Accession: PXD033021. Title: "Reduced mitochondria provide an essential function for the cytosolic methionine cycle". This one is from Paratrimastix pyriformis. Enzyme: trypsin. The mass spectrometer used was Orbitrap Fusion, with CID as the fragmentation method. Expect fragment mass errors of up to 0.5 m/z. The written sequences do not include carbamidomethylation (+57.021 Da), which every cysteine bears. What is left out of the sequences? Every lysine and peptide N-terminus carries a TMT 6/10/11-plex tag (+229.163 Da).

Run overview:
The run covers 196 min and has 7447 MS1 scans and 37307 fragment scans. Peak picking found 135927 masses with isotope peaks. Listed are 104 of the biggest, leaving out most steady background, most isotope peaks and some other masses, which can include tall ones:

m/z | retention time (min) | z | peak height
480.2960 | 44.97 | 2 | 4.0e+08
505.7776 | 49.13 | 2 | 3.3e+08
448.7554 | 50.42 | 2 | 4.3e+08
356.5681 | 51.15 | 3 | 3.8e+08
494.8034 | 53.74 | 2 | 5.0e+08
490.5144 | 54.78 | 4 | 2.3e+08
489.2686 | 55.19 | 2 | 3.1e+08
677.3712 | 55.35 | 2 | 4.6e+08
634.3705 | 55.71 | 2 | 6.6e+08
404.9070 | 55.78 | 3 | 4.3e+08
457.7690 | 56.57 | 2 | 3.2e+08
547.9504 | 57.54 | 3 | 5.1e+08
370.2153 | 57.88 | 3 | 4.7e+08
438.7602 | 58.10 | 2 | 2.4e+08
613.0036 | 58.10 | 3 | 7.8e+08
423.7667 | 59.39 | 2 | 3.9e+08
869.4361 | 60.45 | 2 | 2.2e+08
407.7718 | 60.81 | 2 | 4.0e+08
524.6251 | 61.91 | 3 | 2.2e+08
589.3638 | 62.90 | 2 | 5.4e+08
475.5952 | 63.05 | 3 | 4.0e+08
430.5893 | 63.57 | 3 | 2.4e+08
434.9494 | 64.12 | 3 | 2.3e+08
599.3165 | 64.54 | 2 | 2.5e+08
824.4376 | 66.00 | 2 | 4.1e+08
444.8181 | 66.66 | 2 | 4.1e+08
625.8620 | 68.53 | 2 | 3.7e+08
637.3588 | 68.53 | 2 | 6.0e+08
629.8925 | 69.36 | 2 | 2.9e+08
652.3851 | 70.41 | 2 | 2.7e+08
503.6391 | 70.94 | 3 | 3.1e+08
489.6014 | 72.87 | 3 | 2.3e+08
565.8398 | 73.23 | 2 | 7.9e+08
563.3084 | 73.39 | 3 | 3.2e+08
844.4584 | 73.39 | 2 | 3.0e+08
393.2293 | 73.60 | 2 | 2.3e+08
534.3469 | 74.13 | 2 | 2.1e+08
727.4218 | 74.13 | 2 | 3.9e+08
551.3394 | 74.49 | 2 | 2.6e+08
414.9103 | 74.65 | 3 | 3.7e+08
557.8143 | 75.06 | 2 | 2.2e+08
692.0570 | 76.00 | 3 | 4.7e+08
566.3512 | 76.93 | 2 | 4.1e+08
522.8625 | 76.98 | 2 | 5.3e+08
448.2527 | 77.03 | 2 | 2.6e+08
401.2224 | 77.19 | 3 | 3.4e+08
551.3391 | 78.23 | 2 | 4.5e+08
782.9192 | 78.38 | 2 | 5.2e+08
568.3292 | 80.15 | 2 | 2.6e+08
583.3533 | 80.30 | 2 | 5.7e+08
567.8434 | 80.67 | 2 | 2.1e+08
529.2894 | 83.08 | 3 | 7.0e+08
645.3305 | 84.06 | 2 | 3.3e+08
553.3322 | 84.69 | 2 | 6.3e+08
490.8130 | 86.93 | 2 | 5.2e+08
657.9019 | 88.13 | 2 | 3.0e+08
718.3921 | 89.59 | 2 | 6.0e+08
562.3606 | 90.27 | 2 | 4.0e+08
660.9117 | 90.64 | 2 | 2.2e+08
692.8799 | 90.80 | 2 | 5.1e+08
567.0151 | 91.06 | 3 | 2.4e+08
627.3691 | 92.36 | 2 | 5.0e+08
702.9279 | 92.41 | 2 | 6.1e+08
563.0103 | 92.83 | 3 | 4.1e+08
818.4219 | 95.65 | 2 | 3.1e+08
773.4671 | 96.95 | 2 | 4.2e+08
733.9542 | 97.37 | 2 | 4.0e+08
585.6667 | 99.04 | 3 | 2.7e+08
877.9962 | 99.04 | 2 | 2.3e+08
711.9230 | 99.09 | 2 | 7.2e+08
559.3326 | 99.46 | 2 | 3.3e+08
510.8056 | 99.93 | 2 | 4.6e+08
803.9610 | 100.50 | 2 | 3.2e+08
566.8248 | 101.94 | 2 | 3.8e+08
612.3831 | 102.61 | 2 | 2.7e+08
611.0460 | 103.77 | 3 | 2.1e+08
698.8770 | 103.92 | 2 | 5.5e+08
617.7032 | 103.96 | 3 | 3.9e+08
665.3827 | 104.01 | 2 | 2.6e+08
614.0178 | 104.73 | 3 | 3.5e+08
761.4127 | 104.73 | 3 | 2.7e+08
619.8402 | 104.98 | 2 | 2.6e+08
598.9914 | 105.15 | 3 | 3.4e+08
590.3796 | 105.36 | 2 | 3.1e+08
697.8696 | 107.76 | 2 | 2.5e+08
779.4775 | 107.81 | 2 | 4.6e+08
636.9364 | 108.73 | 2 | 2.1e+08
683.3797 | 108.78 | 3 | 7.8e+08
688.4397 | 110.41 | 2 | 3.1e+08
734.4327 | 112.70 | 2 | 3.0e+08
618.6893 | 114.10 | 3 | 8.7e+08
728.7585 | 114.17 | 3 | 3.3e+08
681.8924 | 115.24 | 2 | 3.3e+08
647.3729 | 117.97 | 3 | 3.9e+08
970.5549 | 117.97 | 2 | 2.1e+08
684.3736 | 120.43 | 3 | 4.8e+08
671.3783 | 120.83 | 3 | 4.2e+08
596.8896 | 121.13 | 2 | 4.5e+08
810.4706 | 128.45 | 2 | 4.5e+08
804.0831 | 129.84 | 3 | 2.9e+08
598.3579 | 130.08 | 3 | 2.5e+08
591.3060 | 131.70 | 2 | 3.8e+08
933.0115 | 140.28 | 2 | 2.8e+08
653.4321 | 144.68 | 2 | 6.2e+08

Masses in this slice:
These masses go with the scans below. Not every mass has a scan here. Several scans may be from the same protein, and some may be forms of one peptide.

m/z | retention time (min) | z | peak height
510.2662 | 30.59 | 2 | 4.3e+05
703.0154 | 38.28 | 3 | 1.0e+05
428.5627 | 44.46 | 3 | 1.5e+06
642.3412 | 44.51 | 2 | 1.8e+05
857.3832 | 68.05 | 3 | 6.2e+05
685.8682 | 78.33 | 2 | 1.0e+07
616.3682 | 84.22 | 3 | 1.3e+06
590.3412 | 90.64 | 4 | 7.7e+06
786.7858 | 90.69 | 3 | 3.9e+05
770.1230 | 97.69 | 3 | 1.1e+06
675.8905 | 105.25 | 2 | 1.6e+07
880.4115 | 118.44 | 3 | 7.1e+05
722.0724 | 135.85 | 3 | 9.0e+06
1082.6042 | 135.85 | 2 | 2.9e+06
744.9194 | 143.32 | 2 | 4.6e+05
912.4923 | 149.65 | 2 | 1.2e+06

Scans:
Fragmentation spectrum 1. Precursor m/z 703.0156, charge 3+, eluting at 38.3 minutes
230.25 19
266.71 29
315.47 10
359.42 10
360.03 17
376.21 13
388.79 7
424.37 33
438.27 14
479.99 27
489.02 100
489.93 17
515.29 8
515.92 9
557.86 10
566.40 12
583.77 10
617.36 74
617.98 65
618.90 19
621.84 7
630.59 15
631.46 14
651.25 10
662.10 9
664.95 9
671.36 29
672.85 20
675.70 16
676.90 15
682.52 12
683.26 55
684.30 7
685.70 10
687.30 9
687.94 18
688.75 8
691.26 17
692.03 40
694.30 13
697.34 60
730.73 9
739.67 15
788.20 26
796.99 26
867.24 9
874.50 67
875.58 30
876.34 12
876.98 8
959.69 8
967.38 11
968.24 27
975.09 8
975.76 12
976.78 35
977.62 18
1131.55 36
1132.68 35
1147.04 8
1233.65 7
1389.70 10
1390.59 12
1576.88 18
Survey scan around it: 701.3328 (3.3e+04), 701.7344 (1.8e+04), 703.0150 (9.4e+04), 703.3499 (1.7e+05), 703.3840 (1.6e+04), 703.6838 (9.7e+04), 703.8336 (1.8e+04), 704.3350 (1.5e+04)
Sequence: ERDEDAADEEADRK
Certainty: secure
Competing matches: -
Peak assignments:
mz,ion
376.21,y_1
266.71,y_2²⁺
360.03,y_4²⁺
424.37,y_5²⁺
976.78,y_6
489.02,y_6²⁺
1233.65,y_9
617.36,y_9²⁺
739.67,y_11²⁺
796.99,y_12²⁺
583.77,y_13³⁺
515.29,b_2
874.50,b_5
1131.55,b_8
566.40,b_8²⁺
1389.70,b_10
959.69,y_6-NH3
621.84,b_9-H2O²⁺
788.20,b_12²⁺ or y_12-H2O²⁺
697.34,precursor-H2O³⁺
875.58,b_5 13C
977.62,y_6 13C

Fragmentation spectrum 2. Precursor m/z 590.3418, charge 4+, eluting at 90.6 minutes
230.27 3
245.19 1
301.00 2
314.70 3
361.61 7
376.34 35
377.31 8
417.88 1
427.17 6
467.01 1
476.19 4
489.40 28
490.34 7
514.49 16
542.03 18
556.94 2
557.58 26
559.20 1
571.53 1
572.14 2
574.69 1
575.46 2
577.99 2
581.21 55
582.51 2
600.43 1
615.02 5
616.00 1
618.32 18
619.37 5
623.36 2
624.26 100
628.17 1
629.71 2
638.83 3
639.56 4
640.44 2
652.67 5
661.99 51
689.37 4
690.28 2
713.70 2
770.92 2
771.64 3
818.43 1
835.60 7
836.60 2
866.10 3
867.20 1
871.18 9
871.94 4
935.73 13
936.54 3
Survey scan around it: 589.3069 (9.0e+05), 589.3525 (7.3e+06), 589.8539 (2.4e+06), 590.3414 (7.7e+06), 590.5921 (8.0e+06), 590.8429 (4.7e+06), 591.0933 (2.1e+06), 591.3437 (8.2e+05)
Sequence: FHNPKPVFDEAELK
Certainty: secure
Competing matches: -
Peak assignments:
mz,ion
376.34,y_1
489.40,y_2
618.32,y_3
689.37,y_4
638.83,y_9²⁺
866.10,y_11²⁺
314.70,b_3²⁺
542.03,b_5²⁺
713.70,b_8²⁺
835.60,b_10²⁺
557.58,b_10³⁺
871.18,b_11²⁺
581.21,b_11³⁺
935.73,b_12²⁺
624.26,b_12³⁺
661.99,b_13³⁺
514.49,b_2 or b_9³⁺
490.34,y_2 13C
619.37,y_3 13C
690.28,y_4 13C

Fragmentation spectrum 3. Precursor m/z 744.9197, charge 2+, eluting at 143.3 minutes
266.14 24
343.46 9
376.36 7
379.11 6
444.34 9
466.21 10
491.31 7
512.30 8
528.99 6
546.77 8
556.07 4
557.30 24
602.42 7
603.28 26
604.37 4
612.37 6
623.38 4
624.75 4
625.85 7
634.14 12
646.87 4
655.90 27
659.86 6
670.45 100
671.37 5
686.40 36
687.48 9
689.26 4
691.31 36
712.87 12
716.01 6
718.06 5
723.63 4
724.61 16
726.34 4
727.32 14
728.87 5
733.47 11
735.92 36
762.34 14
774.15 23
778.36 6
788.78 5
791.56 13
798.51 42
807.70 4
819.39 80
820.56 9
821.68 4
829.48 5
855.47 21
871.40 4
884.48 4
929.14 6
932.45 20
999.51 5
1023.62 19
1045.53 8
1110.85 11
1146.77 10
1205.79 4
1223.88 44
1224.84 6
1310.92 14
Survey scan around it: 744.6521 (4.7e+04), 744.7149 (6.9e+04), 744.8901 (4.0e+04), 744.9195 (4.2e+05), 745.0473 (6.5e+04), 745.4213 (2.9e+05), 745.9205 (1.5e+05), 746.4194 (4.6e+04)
Sequence: ITLIGAGPASLSC
Certainty: secure
Competing matches: -
Peak assignments:
mz,ion
266.14,y_2
379.11,y_3
466.21,y_4
634.14,y_6
691.31,y_7
762.34,y_8
819.39,y_9
932.45,y_10
1045.53,y_11
1146.77,y_12
343.46,b_1
444.34,b_2
557.30,b_3
670.45,b_4
727.32,b_5
798.51,b_6
855.47,b_7
1023.62,b_9
1110.85,b_10
1223.88,b_11
1310.92,b_12
1205.79,b_11-H2O
735.92,precursor-H2O²⁺
671.37,b_4 13C
820.56,y_9 13C
1224.84,b_11 13C

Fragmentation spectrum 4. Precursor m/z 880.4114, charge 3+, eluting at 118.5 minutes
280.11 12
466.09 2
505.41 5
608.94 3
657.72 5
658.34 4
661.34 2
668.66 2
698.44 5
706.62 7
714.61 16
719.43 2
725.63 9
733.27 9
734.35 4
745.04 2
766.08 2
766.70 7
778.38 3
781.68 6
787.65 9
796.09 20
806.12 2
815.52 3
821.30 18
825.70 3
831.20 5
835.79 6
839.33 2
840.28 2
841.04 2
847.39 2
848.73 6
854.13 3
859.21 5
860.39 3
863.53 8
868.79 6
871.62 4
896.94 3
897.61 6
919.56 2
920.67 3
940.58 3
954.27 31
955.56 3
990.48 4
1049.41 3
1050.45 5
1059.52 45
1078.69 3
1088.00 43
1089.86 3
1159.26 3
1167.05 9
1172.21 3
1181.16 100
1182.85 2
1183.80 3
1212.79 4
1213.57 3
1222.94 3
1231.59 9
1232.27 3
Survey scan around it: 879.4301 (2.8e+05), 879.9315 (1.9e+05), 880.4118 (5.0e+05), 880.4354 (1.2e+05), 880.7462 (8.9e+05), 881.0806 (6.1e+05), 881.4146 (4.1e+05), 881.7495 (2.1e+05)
Sequence: HNYYEAAHVIYSDNPLGWTC
Certainty: probable
Competing matches: -
Peak assignments:
mz,ion
280.11,y_2
466.09,y_3
733.27,y_6
847.39,y_7
1049.41,y_9
714.61,b_10²⁺
796.09,b_11²⁺
896.94,b_13²⁺
954.27,b_14²⁺
1088.00,b_17²⁺
725.63,b_17³⁺
821.30,b_19³⁺
787.65,b_18³⁺ or b_11-NH3²⁺
734.35,y_6 13C

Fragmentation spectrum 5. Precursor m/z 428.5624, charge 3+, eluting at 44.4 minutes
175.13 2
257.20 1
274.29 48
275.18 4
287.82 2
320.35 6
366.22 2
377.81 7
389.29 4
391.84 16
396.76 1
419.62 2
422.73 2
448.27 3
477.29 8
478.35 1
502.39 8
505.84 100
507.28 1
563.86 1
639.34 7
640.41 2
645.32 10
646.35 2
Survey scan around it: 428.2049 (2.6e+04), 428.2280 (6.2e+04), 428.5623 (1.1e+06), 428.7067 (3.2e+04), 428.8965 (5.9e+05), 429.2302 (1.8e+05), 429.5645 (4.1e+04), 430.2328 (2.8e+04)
Sequence: SCPAHIDVR
Certainty: secure
Competing matches: -
Peak assignments:
mz,ion
274.29,y_2
389.29,y_3
502.39,y_4
639.34,y_5
320.35,y_5²⁺
477.29,b_2
645.32,b_4
391.84,b_5²⁺
448.27,b_6²⁺
505.84,b_7²⁺
478.35,b_2 13C
640.41,y_5 13C
646.35,b_4 13C

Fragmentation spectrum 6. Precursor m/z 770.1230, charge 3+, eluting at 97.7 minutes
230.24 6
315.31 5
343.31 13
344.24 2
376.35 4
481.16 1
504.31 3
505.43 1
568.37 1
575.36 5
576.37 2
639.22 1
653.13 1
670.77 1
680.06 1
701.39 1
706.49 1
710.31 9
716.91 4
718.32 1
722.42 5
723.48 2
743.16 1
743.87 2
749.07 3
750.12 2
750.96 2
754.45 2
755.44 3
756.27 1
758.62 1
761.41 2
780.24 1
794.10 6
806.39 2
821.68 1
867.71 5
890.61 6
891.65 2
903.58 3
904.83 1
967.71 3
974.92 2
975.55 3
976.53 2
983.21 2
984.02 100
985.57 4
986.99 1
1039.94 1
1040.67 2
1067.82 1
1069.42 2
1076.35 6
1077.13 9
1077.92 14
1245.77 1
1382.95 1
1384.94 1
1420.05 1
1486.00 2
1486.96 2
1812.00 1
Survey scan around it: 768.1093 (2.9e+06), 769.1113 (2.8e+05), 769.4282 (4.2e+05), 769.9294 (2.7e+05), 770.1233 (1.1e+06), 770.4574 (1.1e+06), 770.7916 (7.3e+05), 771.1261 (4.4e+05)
Sequence: IPQVRPPVSTNPAFAQK
Certainty: secure
Competing matches: -
Peak assignments:
mz,ion
376.35,y_1
504.31,y_2
575.36,y_3
722.42,y_4
890.61,y_6
743.87,y_12²⁺
984.02,y_16²⁺
343.31,b_1
568.37,b_3
710.31,b_11²⁺
794.10,b_13²⁺
867.71,b_14²⁺
315.31,a_1
505.43,y_2 13C
576.37,y_3 13C
723.48,y_4 13C
891.65,y_6 13C

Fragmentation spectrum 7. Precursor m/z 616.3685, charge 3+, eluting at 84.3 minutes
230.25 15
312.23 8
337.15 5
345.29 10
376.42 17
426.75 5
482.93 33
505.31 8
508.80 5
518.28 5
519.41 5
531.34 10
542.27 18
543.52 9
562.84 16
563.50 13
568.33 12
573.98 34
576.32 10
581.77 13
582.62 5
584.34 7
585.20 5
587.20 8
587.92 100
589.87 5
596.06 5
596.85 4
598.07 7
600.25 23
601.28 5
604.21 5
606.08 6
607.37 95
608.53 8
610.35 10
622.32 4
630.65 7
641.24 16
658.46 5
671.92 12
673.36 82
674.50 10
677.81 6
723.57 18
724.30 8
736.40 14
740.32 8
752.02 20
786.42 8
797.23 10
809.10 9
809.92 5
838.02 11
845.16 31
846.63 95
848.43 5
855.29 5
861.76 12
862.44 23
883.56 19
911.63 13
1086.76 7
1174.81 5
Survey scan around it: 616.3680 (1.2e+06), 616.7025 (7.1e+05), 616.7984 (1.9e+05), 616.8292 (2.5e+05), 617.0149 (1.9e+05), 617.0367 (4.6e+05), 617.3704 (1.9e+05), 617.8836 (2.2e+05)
Sequence: DFDKPLPAEK
Certainty: secure
Competing matches: -
Peak assignments:
mz,ion
376.42,y_1
505.31,y_2
576.32,y_3
673.36,y_4
786.42,y_5
883.56,y_6
752.02,y_9²⁺
345.29,b_1
607.37,b_3
482.93,b_4²⁺
531.34,b_5²⁺
1174.81,b_6
587.92,b_6²⁺
671.92,b_8²⁺
736.40,b_9²⁺
608.53,b_3 13C
674.50,y_4 13C

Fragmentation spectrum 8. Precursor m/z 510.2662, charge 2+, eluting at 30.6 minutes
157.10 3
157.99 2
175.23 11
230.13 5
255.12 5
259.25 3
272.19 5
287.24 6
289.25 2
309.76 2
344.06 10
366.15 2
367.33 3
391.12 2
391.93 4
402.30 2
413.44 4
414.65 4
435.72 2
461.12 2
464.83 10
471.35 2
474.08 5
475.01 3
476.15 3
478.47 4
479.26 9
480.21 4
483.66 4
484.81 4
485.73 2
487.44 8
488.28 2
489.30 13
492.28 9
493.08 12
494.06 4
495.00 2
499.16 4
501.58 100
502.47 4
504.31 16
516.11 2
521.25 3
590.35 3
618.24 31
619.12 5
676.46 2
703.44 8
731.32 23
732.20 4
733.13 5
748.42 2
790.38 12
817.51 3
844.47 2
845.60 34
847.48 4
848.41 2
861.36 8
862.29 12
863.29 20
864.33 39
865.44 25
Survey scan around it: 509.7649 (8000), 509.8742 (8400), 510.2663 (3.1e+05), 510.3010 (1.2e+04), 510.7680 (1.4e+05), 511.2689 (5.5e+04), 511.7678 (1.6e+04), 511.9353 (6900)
Sequence: GGCNLNR
Certainty: probable
Competing matches: -
Peak assignments:
mz,ion
175.23,y_1
289.25,y_2
402.30,y_3
676.46,y_5
287.24,b_1
344.06,b_2
504.31,b_3
618.24,b_4
731.32,b_5
845.60,b_6
157.10,y_1-H2O
272.19,y_2-NH3
259.25,a_1
476.15,a_3
501.58,precursor-H2O²⁺
619.12,b_4 13C
732.20,b_5 13C

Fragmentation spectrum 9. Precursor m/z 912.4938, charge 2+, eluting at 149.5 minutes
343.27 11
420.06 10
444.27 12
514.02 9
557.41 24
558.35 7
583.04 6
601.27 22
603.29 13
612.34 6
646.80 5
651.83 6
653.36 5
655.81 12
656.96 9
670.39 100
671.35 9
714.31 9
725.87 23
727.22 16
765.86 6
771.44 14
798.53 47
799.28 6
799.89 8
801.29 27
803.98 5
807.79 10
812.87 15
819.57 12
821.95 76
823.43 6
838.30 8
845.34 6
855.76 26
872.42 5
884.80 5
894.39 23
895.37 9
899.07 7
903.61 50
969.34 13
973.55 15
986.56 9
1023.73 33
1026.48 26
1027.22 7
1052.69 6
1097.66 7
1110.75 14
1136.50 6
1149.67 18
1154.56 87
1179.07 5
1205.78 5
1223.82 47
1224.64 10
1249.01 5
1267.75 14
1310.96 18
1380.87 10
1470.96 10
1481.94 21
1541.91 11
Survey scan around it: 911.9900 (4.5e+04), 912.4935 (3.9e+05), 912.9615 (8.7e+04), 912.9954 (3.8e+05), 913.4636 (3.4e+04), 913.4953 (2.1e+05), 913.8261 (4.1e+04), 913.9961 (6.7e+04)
Relative to scan 3, this peptide measures about 335.15 Da heavier. Recurring here: that scan's b_3, b_4, b_6, b_7, b_9, b_10, b_11 and b_12. Shifted by that mass: scan 3's y_2 to 601.27 (y_5 here), y_3 to 714.31 (y_6 here), y_4 to 801.29 (y_7 here), y_6 to 969.34 (y_9 here), y_7 to 1026.48 (y_10 here).
Sequence: ITLIGAGPASLSCATY
Certainty: secure
Competing matches: -
Peak assignments:
mz,ion
514.02,y_4
601.27,y_5
714.31,y_6
801.29,y_7
872.42,y_8
969.34,y_9
1026.48,y_10
1097.66,y_11
1154.56,y_12
1267.75,y_13
1380.87,y_14
1481.94,y_15
343.27,b_1
444.27,b_2
557.41,b_3
670.39,b_4
798.53,b_6
855.76,b_7
1023.73,b_9
1110.75,b_10
1223.82,b_11
1310.96,b_12
1470.96,b_13
1541.91,b_14
1136.50,y_12-H2O
1205.78,b_11-H2O
903.61,precursor-H2O²⁺
558.35,b_3 13C
671.35,b_4 13C
1224.64,b_11 13C

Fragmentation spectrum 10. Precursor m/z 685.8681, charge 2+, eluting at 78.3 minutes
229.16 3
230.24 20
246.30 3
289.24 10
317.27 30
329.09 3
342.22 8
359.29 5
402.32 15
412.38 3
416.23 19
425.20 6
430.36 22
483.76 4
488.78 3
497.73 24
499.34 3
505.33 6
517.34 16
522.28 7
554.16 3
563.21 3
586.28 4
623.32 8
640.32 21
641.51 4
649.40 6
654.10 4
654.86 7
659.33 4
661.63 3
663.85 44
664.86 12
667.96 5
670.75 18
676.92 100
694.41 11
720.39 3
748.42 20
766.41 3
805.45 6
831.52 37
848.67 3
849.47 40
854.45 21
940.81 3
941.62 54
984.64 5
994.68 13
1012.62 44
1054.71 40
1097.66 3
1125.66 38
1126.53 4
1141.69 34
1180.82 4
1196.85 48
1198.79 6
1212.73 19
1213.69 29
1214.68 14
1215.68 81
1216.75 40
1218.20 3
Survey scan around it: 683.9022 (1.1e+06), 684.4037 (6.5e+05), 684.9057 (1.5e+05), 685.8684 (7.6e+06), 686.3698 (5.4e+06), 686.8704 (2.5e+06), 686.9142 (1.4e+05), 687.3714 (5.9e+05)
Sequence: SLSCATYLAR
Certainty: secure
Competing matches: -
Peak assignments:
mz,ion
246.30,y_2
359.29,y_3
522.28,y_4
623.32,y_5
694.41,y_6
854.45,y_7
941.62,y_8
1054.71,y_9
317.27,b_1
430.36,b_2
517.34,b_3
748.42,b_5
849.47,b_6
1012.62,b_7
1125.66,b_8
1196.85,b_9
229.16,y_2-NH3
342.22,y_3-NH3
505.33,y_4-NH3
412.38,b_2-H2O
499.34,b_3-H2O
659.33,b_4-H2O
831.52,b_6-H2O
994.68,b_7-H2O
289.24,a_1
402.32,a_2
649.40,a_4
984.64,a_7
1097.66,a_8
676.92,precursor-H2O²⁺
1126.53,b_8 13C

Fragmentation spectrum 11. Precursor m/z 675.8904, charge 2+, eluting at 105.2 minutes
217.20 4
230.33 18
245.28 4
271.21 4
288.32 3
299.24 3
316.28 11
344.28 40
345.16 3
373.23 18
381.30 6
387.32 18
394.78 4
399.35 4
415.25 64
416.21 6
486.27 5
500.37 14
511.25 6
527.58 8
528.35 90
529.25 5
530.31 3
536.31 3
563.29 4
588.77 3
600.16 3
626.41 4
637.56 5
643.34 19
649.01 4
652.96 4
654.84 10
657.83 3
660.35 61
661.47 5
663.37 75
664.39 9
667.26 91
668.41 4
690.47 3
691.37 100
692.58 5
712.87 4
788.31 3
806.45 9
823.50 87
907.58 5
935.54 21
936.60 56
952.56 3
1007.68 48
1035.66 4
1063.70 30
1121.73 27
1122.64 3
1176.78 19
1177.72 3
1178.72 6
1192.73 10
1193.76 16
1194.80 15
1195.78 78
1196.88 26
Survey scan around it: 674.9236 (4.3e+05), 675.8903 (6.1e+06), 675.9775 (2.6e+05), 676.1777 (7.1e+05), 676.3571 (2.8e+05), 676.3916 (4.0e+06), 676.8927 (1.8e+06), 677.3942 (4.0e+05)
Sequence: NAIYPFQLR
Certainty: secure
Competing matches: -
Peak assignments:
mz,ion
288.32,y_2
563.29,y_4
660.35,y_5
823.50,y_6
936.60,y_7
1007.68,y_8
344.28,b_1
415.25,b_2
528.35,b_3
691.37,b_4
935.54,b_6
1063.70,b_7
1176.78,b_8
271.21,y_2-NH3
399.35,y_3-NH3
643.34,y_5-NH3
806.45,y_6-NH3
511.25,b_3-NH3
316.28,a_1
387.32,a_2
500.37,a_3
907.58,a_6
1035.66,a_7
667.26,precursor-H2O²⁺
529.25,b_3 13C
661.47,y_5 13C
1177.72,b_8 13C

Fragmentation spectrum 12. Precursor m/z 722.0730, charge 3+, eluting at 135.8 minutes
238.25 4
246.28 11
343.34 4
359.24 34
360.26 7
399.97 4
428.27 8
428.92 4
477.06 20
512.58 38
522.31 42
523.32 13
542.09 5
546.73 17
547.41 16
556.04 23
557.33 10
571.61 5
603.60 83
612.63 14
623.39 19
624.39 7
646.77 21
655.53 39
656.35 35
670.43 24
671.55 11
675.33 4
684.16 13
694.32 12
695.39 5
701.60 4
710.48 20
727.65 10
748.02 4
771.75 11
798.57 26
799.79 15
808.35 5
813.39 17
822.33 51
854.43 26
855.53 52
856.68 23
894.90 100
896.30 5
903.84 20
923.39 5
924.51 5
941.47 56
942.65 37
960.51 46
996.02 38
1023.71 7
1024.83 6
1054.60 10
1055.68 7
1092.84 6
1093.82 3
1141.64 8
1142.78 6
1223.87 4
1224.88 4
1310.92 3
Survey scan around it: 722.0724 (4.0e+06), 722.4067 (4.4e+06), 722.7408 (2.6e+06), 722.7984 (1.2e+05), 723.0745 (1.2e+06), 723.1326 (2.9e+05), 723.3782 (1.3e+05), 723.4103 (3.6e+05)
Against scan 9, the neutral mass is about 340.22 Da heavier. Recurring here: that scan's b_1, b_3, b_4, b_6, b_7, b_9, b_11 and b_12. Shifted by that mass: that scan's y_4 to 854.43 (y_7 here), y_5 to 941.47 (y_8 here), y_6 to 1054.60 (y_9 here), y_7 to 1141.64 (y_10 here).
Sequence: ITLIGAGPASLSCATYLAR
Certainty: secure
Competing matches: -
Peak assignments:
mz,ion
246.28,y_2
359.24,y_3
522.31,y_4
623.39,y_5
694.32,y_6
854.43,y_7
941.47,y_8
1054.60,y_9
1141.64,y_10
655.53,y_12²⁺
684.16,y_13²⁺
748.02,y_15²⁺
343.34,b_1
557.33,b_3
670.43,b_4
798.57,b_6
855.53,b_7
477.06,b_8²⁺
1023.71,b_9
512.58,b_9²⁺
556.04,b_10²⁺
1223.87,b_11
612.63,b_11²⁺
1310.92,b_12
771.75,b_14²⁺
822.33,b_15²⁺
903.84,b_16²⁺
960.51,b_17²⁺
996.02,b_18²⁺
923.39,y_8-H2O
603.60,b_11-H2O²⁺
710.48,y_14-H2O²⁺ or b_5-NH3
360.26,y_3 13C
523.32,y_4 13C
624.39,y_5 13C
671.55,b_4 13C
695.39,y_6 13C
856.68,b_7 13C
942.65,y_8 13C
1055.68,y_9 13C
1142.78,y_10 13C

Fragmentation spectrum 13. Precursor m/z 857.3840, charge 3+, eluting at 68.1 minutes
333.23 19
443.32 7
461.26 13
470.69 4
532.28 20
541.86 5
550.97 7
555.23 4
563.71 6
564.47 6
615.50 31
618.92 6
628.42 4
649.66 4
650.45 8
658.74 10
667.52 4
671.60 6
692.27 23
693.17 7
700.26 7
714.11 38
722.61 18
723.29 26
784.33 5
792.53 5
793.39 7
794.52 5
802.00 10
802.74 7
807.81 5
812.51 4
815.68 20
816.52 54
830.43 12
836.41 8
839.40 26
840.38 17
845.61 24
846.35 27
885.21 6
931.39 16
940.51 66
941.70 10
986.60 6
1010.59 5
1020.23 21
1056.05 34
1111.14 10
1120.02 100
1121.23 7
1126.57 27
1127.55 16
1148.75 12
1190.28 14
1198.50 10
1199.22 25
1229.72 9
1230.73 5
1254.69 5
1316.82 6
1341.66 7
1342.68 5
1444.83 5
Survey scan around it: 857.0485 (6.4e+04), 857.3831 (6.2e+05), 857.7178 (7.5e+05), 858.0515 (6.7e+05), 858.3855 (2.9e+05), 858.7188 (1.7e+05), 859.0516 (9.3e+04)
Sequence: HGFENATNESQWTM[+15.9949]CAQGTR
Certainty: secure
Competing matches: -
Peak assignments:
mz,ion
333.23,y_3
461.26,y_4
532.28,y_5
692.27,y_6
839.40,y_7
940.51,y_8
470.69,y_8²⁺
1126.57,y_9
563.71,y_9²⁺
1254.69,y_10
1341.66,y_11
671.60,y_11²⁺
700.26,b_4
986.60,b_7
550.97,b_8²⁺
1229.72,b_9
615.50,b_9²⁺
658.74,b_10²⁺
1444.83,b_11
723.29,b_11²⁺
1020.23,b_15²⁺
1198.50,b_19²⁺
618.92,y_10-H2O²⁺
714.11,b_11-H2O²⁺
693.17,y_6 13C
840.38,y_7 13C
941.70,y_8 13C
1127.55,y_9 13C
1230.73,b_9 13C
1342.68,y_11 13C

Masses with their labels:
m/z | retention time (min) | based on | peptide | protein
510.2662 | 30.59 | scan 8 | GGCNLNR | dihydropyrimidine dehydrogenase (NADP(+)) (A0ABQ8UI72)
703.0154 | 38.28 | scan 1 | ERDEDAADEEADRK | RRP15-like protein (A0ABQ8UQ78)
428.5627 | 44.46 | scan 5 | SCPAHIDVR | dihydropyrimidine dehydrogenase (NADP(+)) (A0ABQ8UI72)
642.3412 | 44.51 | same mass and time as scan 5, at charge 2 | SCPAHIDVR | dihydropyrimidine dehydrogenase (NADP(+)) (A0ABQ8UI72)
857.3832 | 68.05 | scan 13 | HGFENATNESQWTM[+15.9949]CAQGTR | Uncharacterized protein (A0ABQ8U8U3)
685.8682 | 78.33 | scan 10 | SLSCATYLAR | dihydropyrimidine dehydrogenase (NADP(+)) (A0ABQ8UI72)
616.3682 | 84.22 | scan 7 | DFDKPLPAEK | RRP15-like protein (A0ABQ8UQ78)
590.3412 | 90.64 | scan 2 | FHNPKPVFDEAELK | RRP15-like protein (A0ABQ8UQ78)
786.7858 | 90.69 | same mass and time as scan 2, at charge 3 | FHNPKPVFDEAELK | RRP15-like protein (A0ABQ8UQ78)
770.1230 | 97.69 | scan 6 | IPQVRPPVSTNPAFAQK | dihydropyrimidine dehydrogenase (NADP(+)) (A0ABQ8UI72)
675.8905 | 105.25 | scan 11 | NAIYPFQLR | Uncharacterized protein (A0ABQ8U8U3)
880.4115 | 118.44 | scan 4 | HNYYEAAHVIYSDNPLGWTC | dihydropyrimidine dehydrogenase (NADP(+)) (A0ABQ8UI72)
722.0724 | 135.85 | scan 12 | ITLIGAGPASLSCATYLAR | dihydropyrimidine dehydrogenase (NADP(+)) (A0ABQ8UI72)
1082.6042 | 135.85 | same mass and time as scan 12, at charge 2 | ITLIGAGPASLSCATYLAR | dihydropyrimidine dehydrogenase (NADP(+)) (A0ABQ8UI72)
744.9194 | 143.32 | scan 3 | ITLIGAGPASLSC | dihydropyrimidine dehydrogenase (NADP(+)) (A0ABQ8UI72)
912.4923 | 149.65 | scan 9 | ITLIGAGPASLSCATY | dihydropyrimidine dehydrogenase (NADP(+)) (A0ABQ8UI72)

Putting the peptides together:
- Scans 1, 2 and 7: 3 peptides of RRP15-like protein (PAPYR_3575, A0ABQ8UQ78). These scans cover residues 54-67, 151-160 and 168-181 of its 221 residues.
- Scans 3, 4, 5, 6, 8, 9, 10 and 12: 8 peptides of dihydropyrimidine dehydrogenase (NADP(+)) (PAPYR_7651, A0ABQ8UI72). These scans cover residues 89-97, 106-125, 137-143 and 166-201 of its 1017 residues.
- Scans 11 and 13: 2 peptides of Uncharacterized protein (PAPYR_9220, A0ABQ8U8U3). These scans cover residues 68-87 and 97-105 of its 182 residues.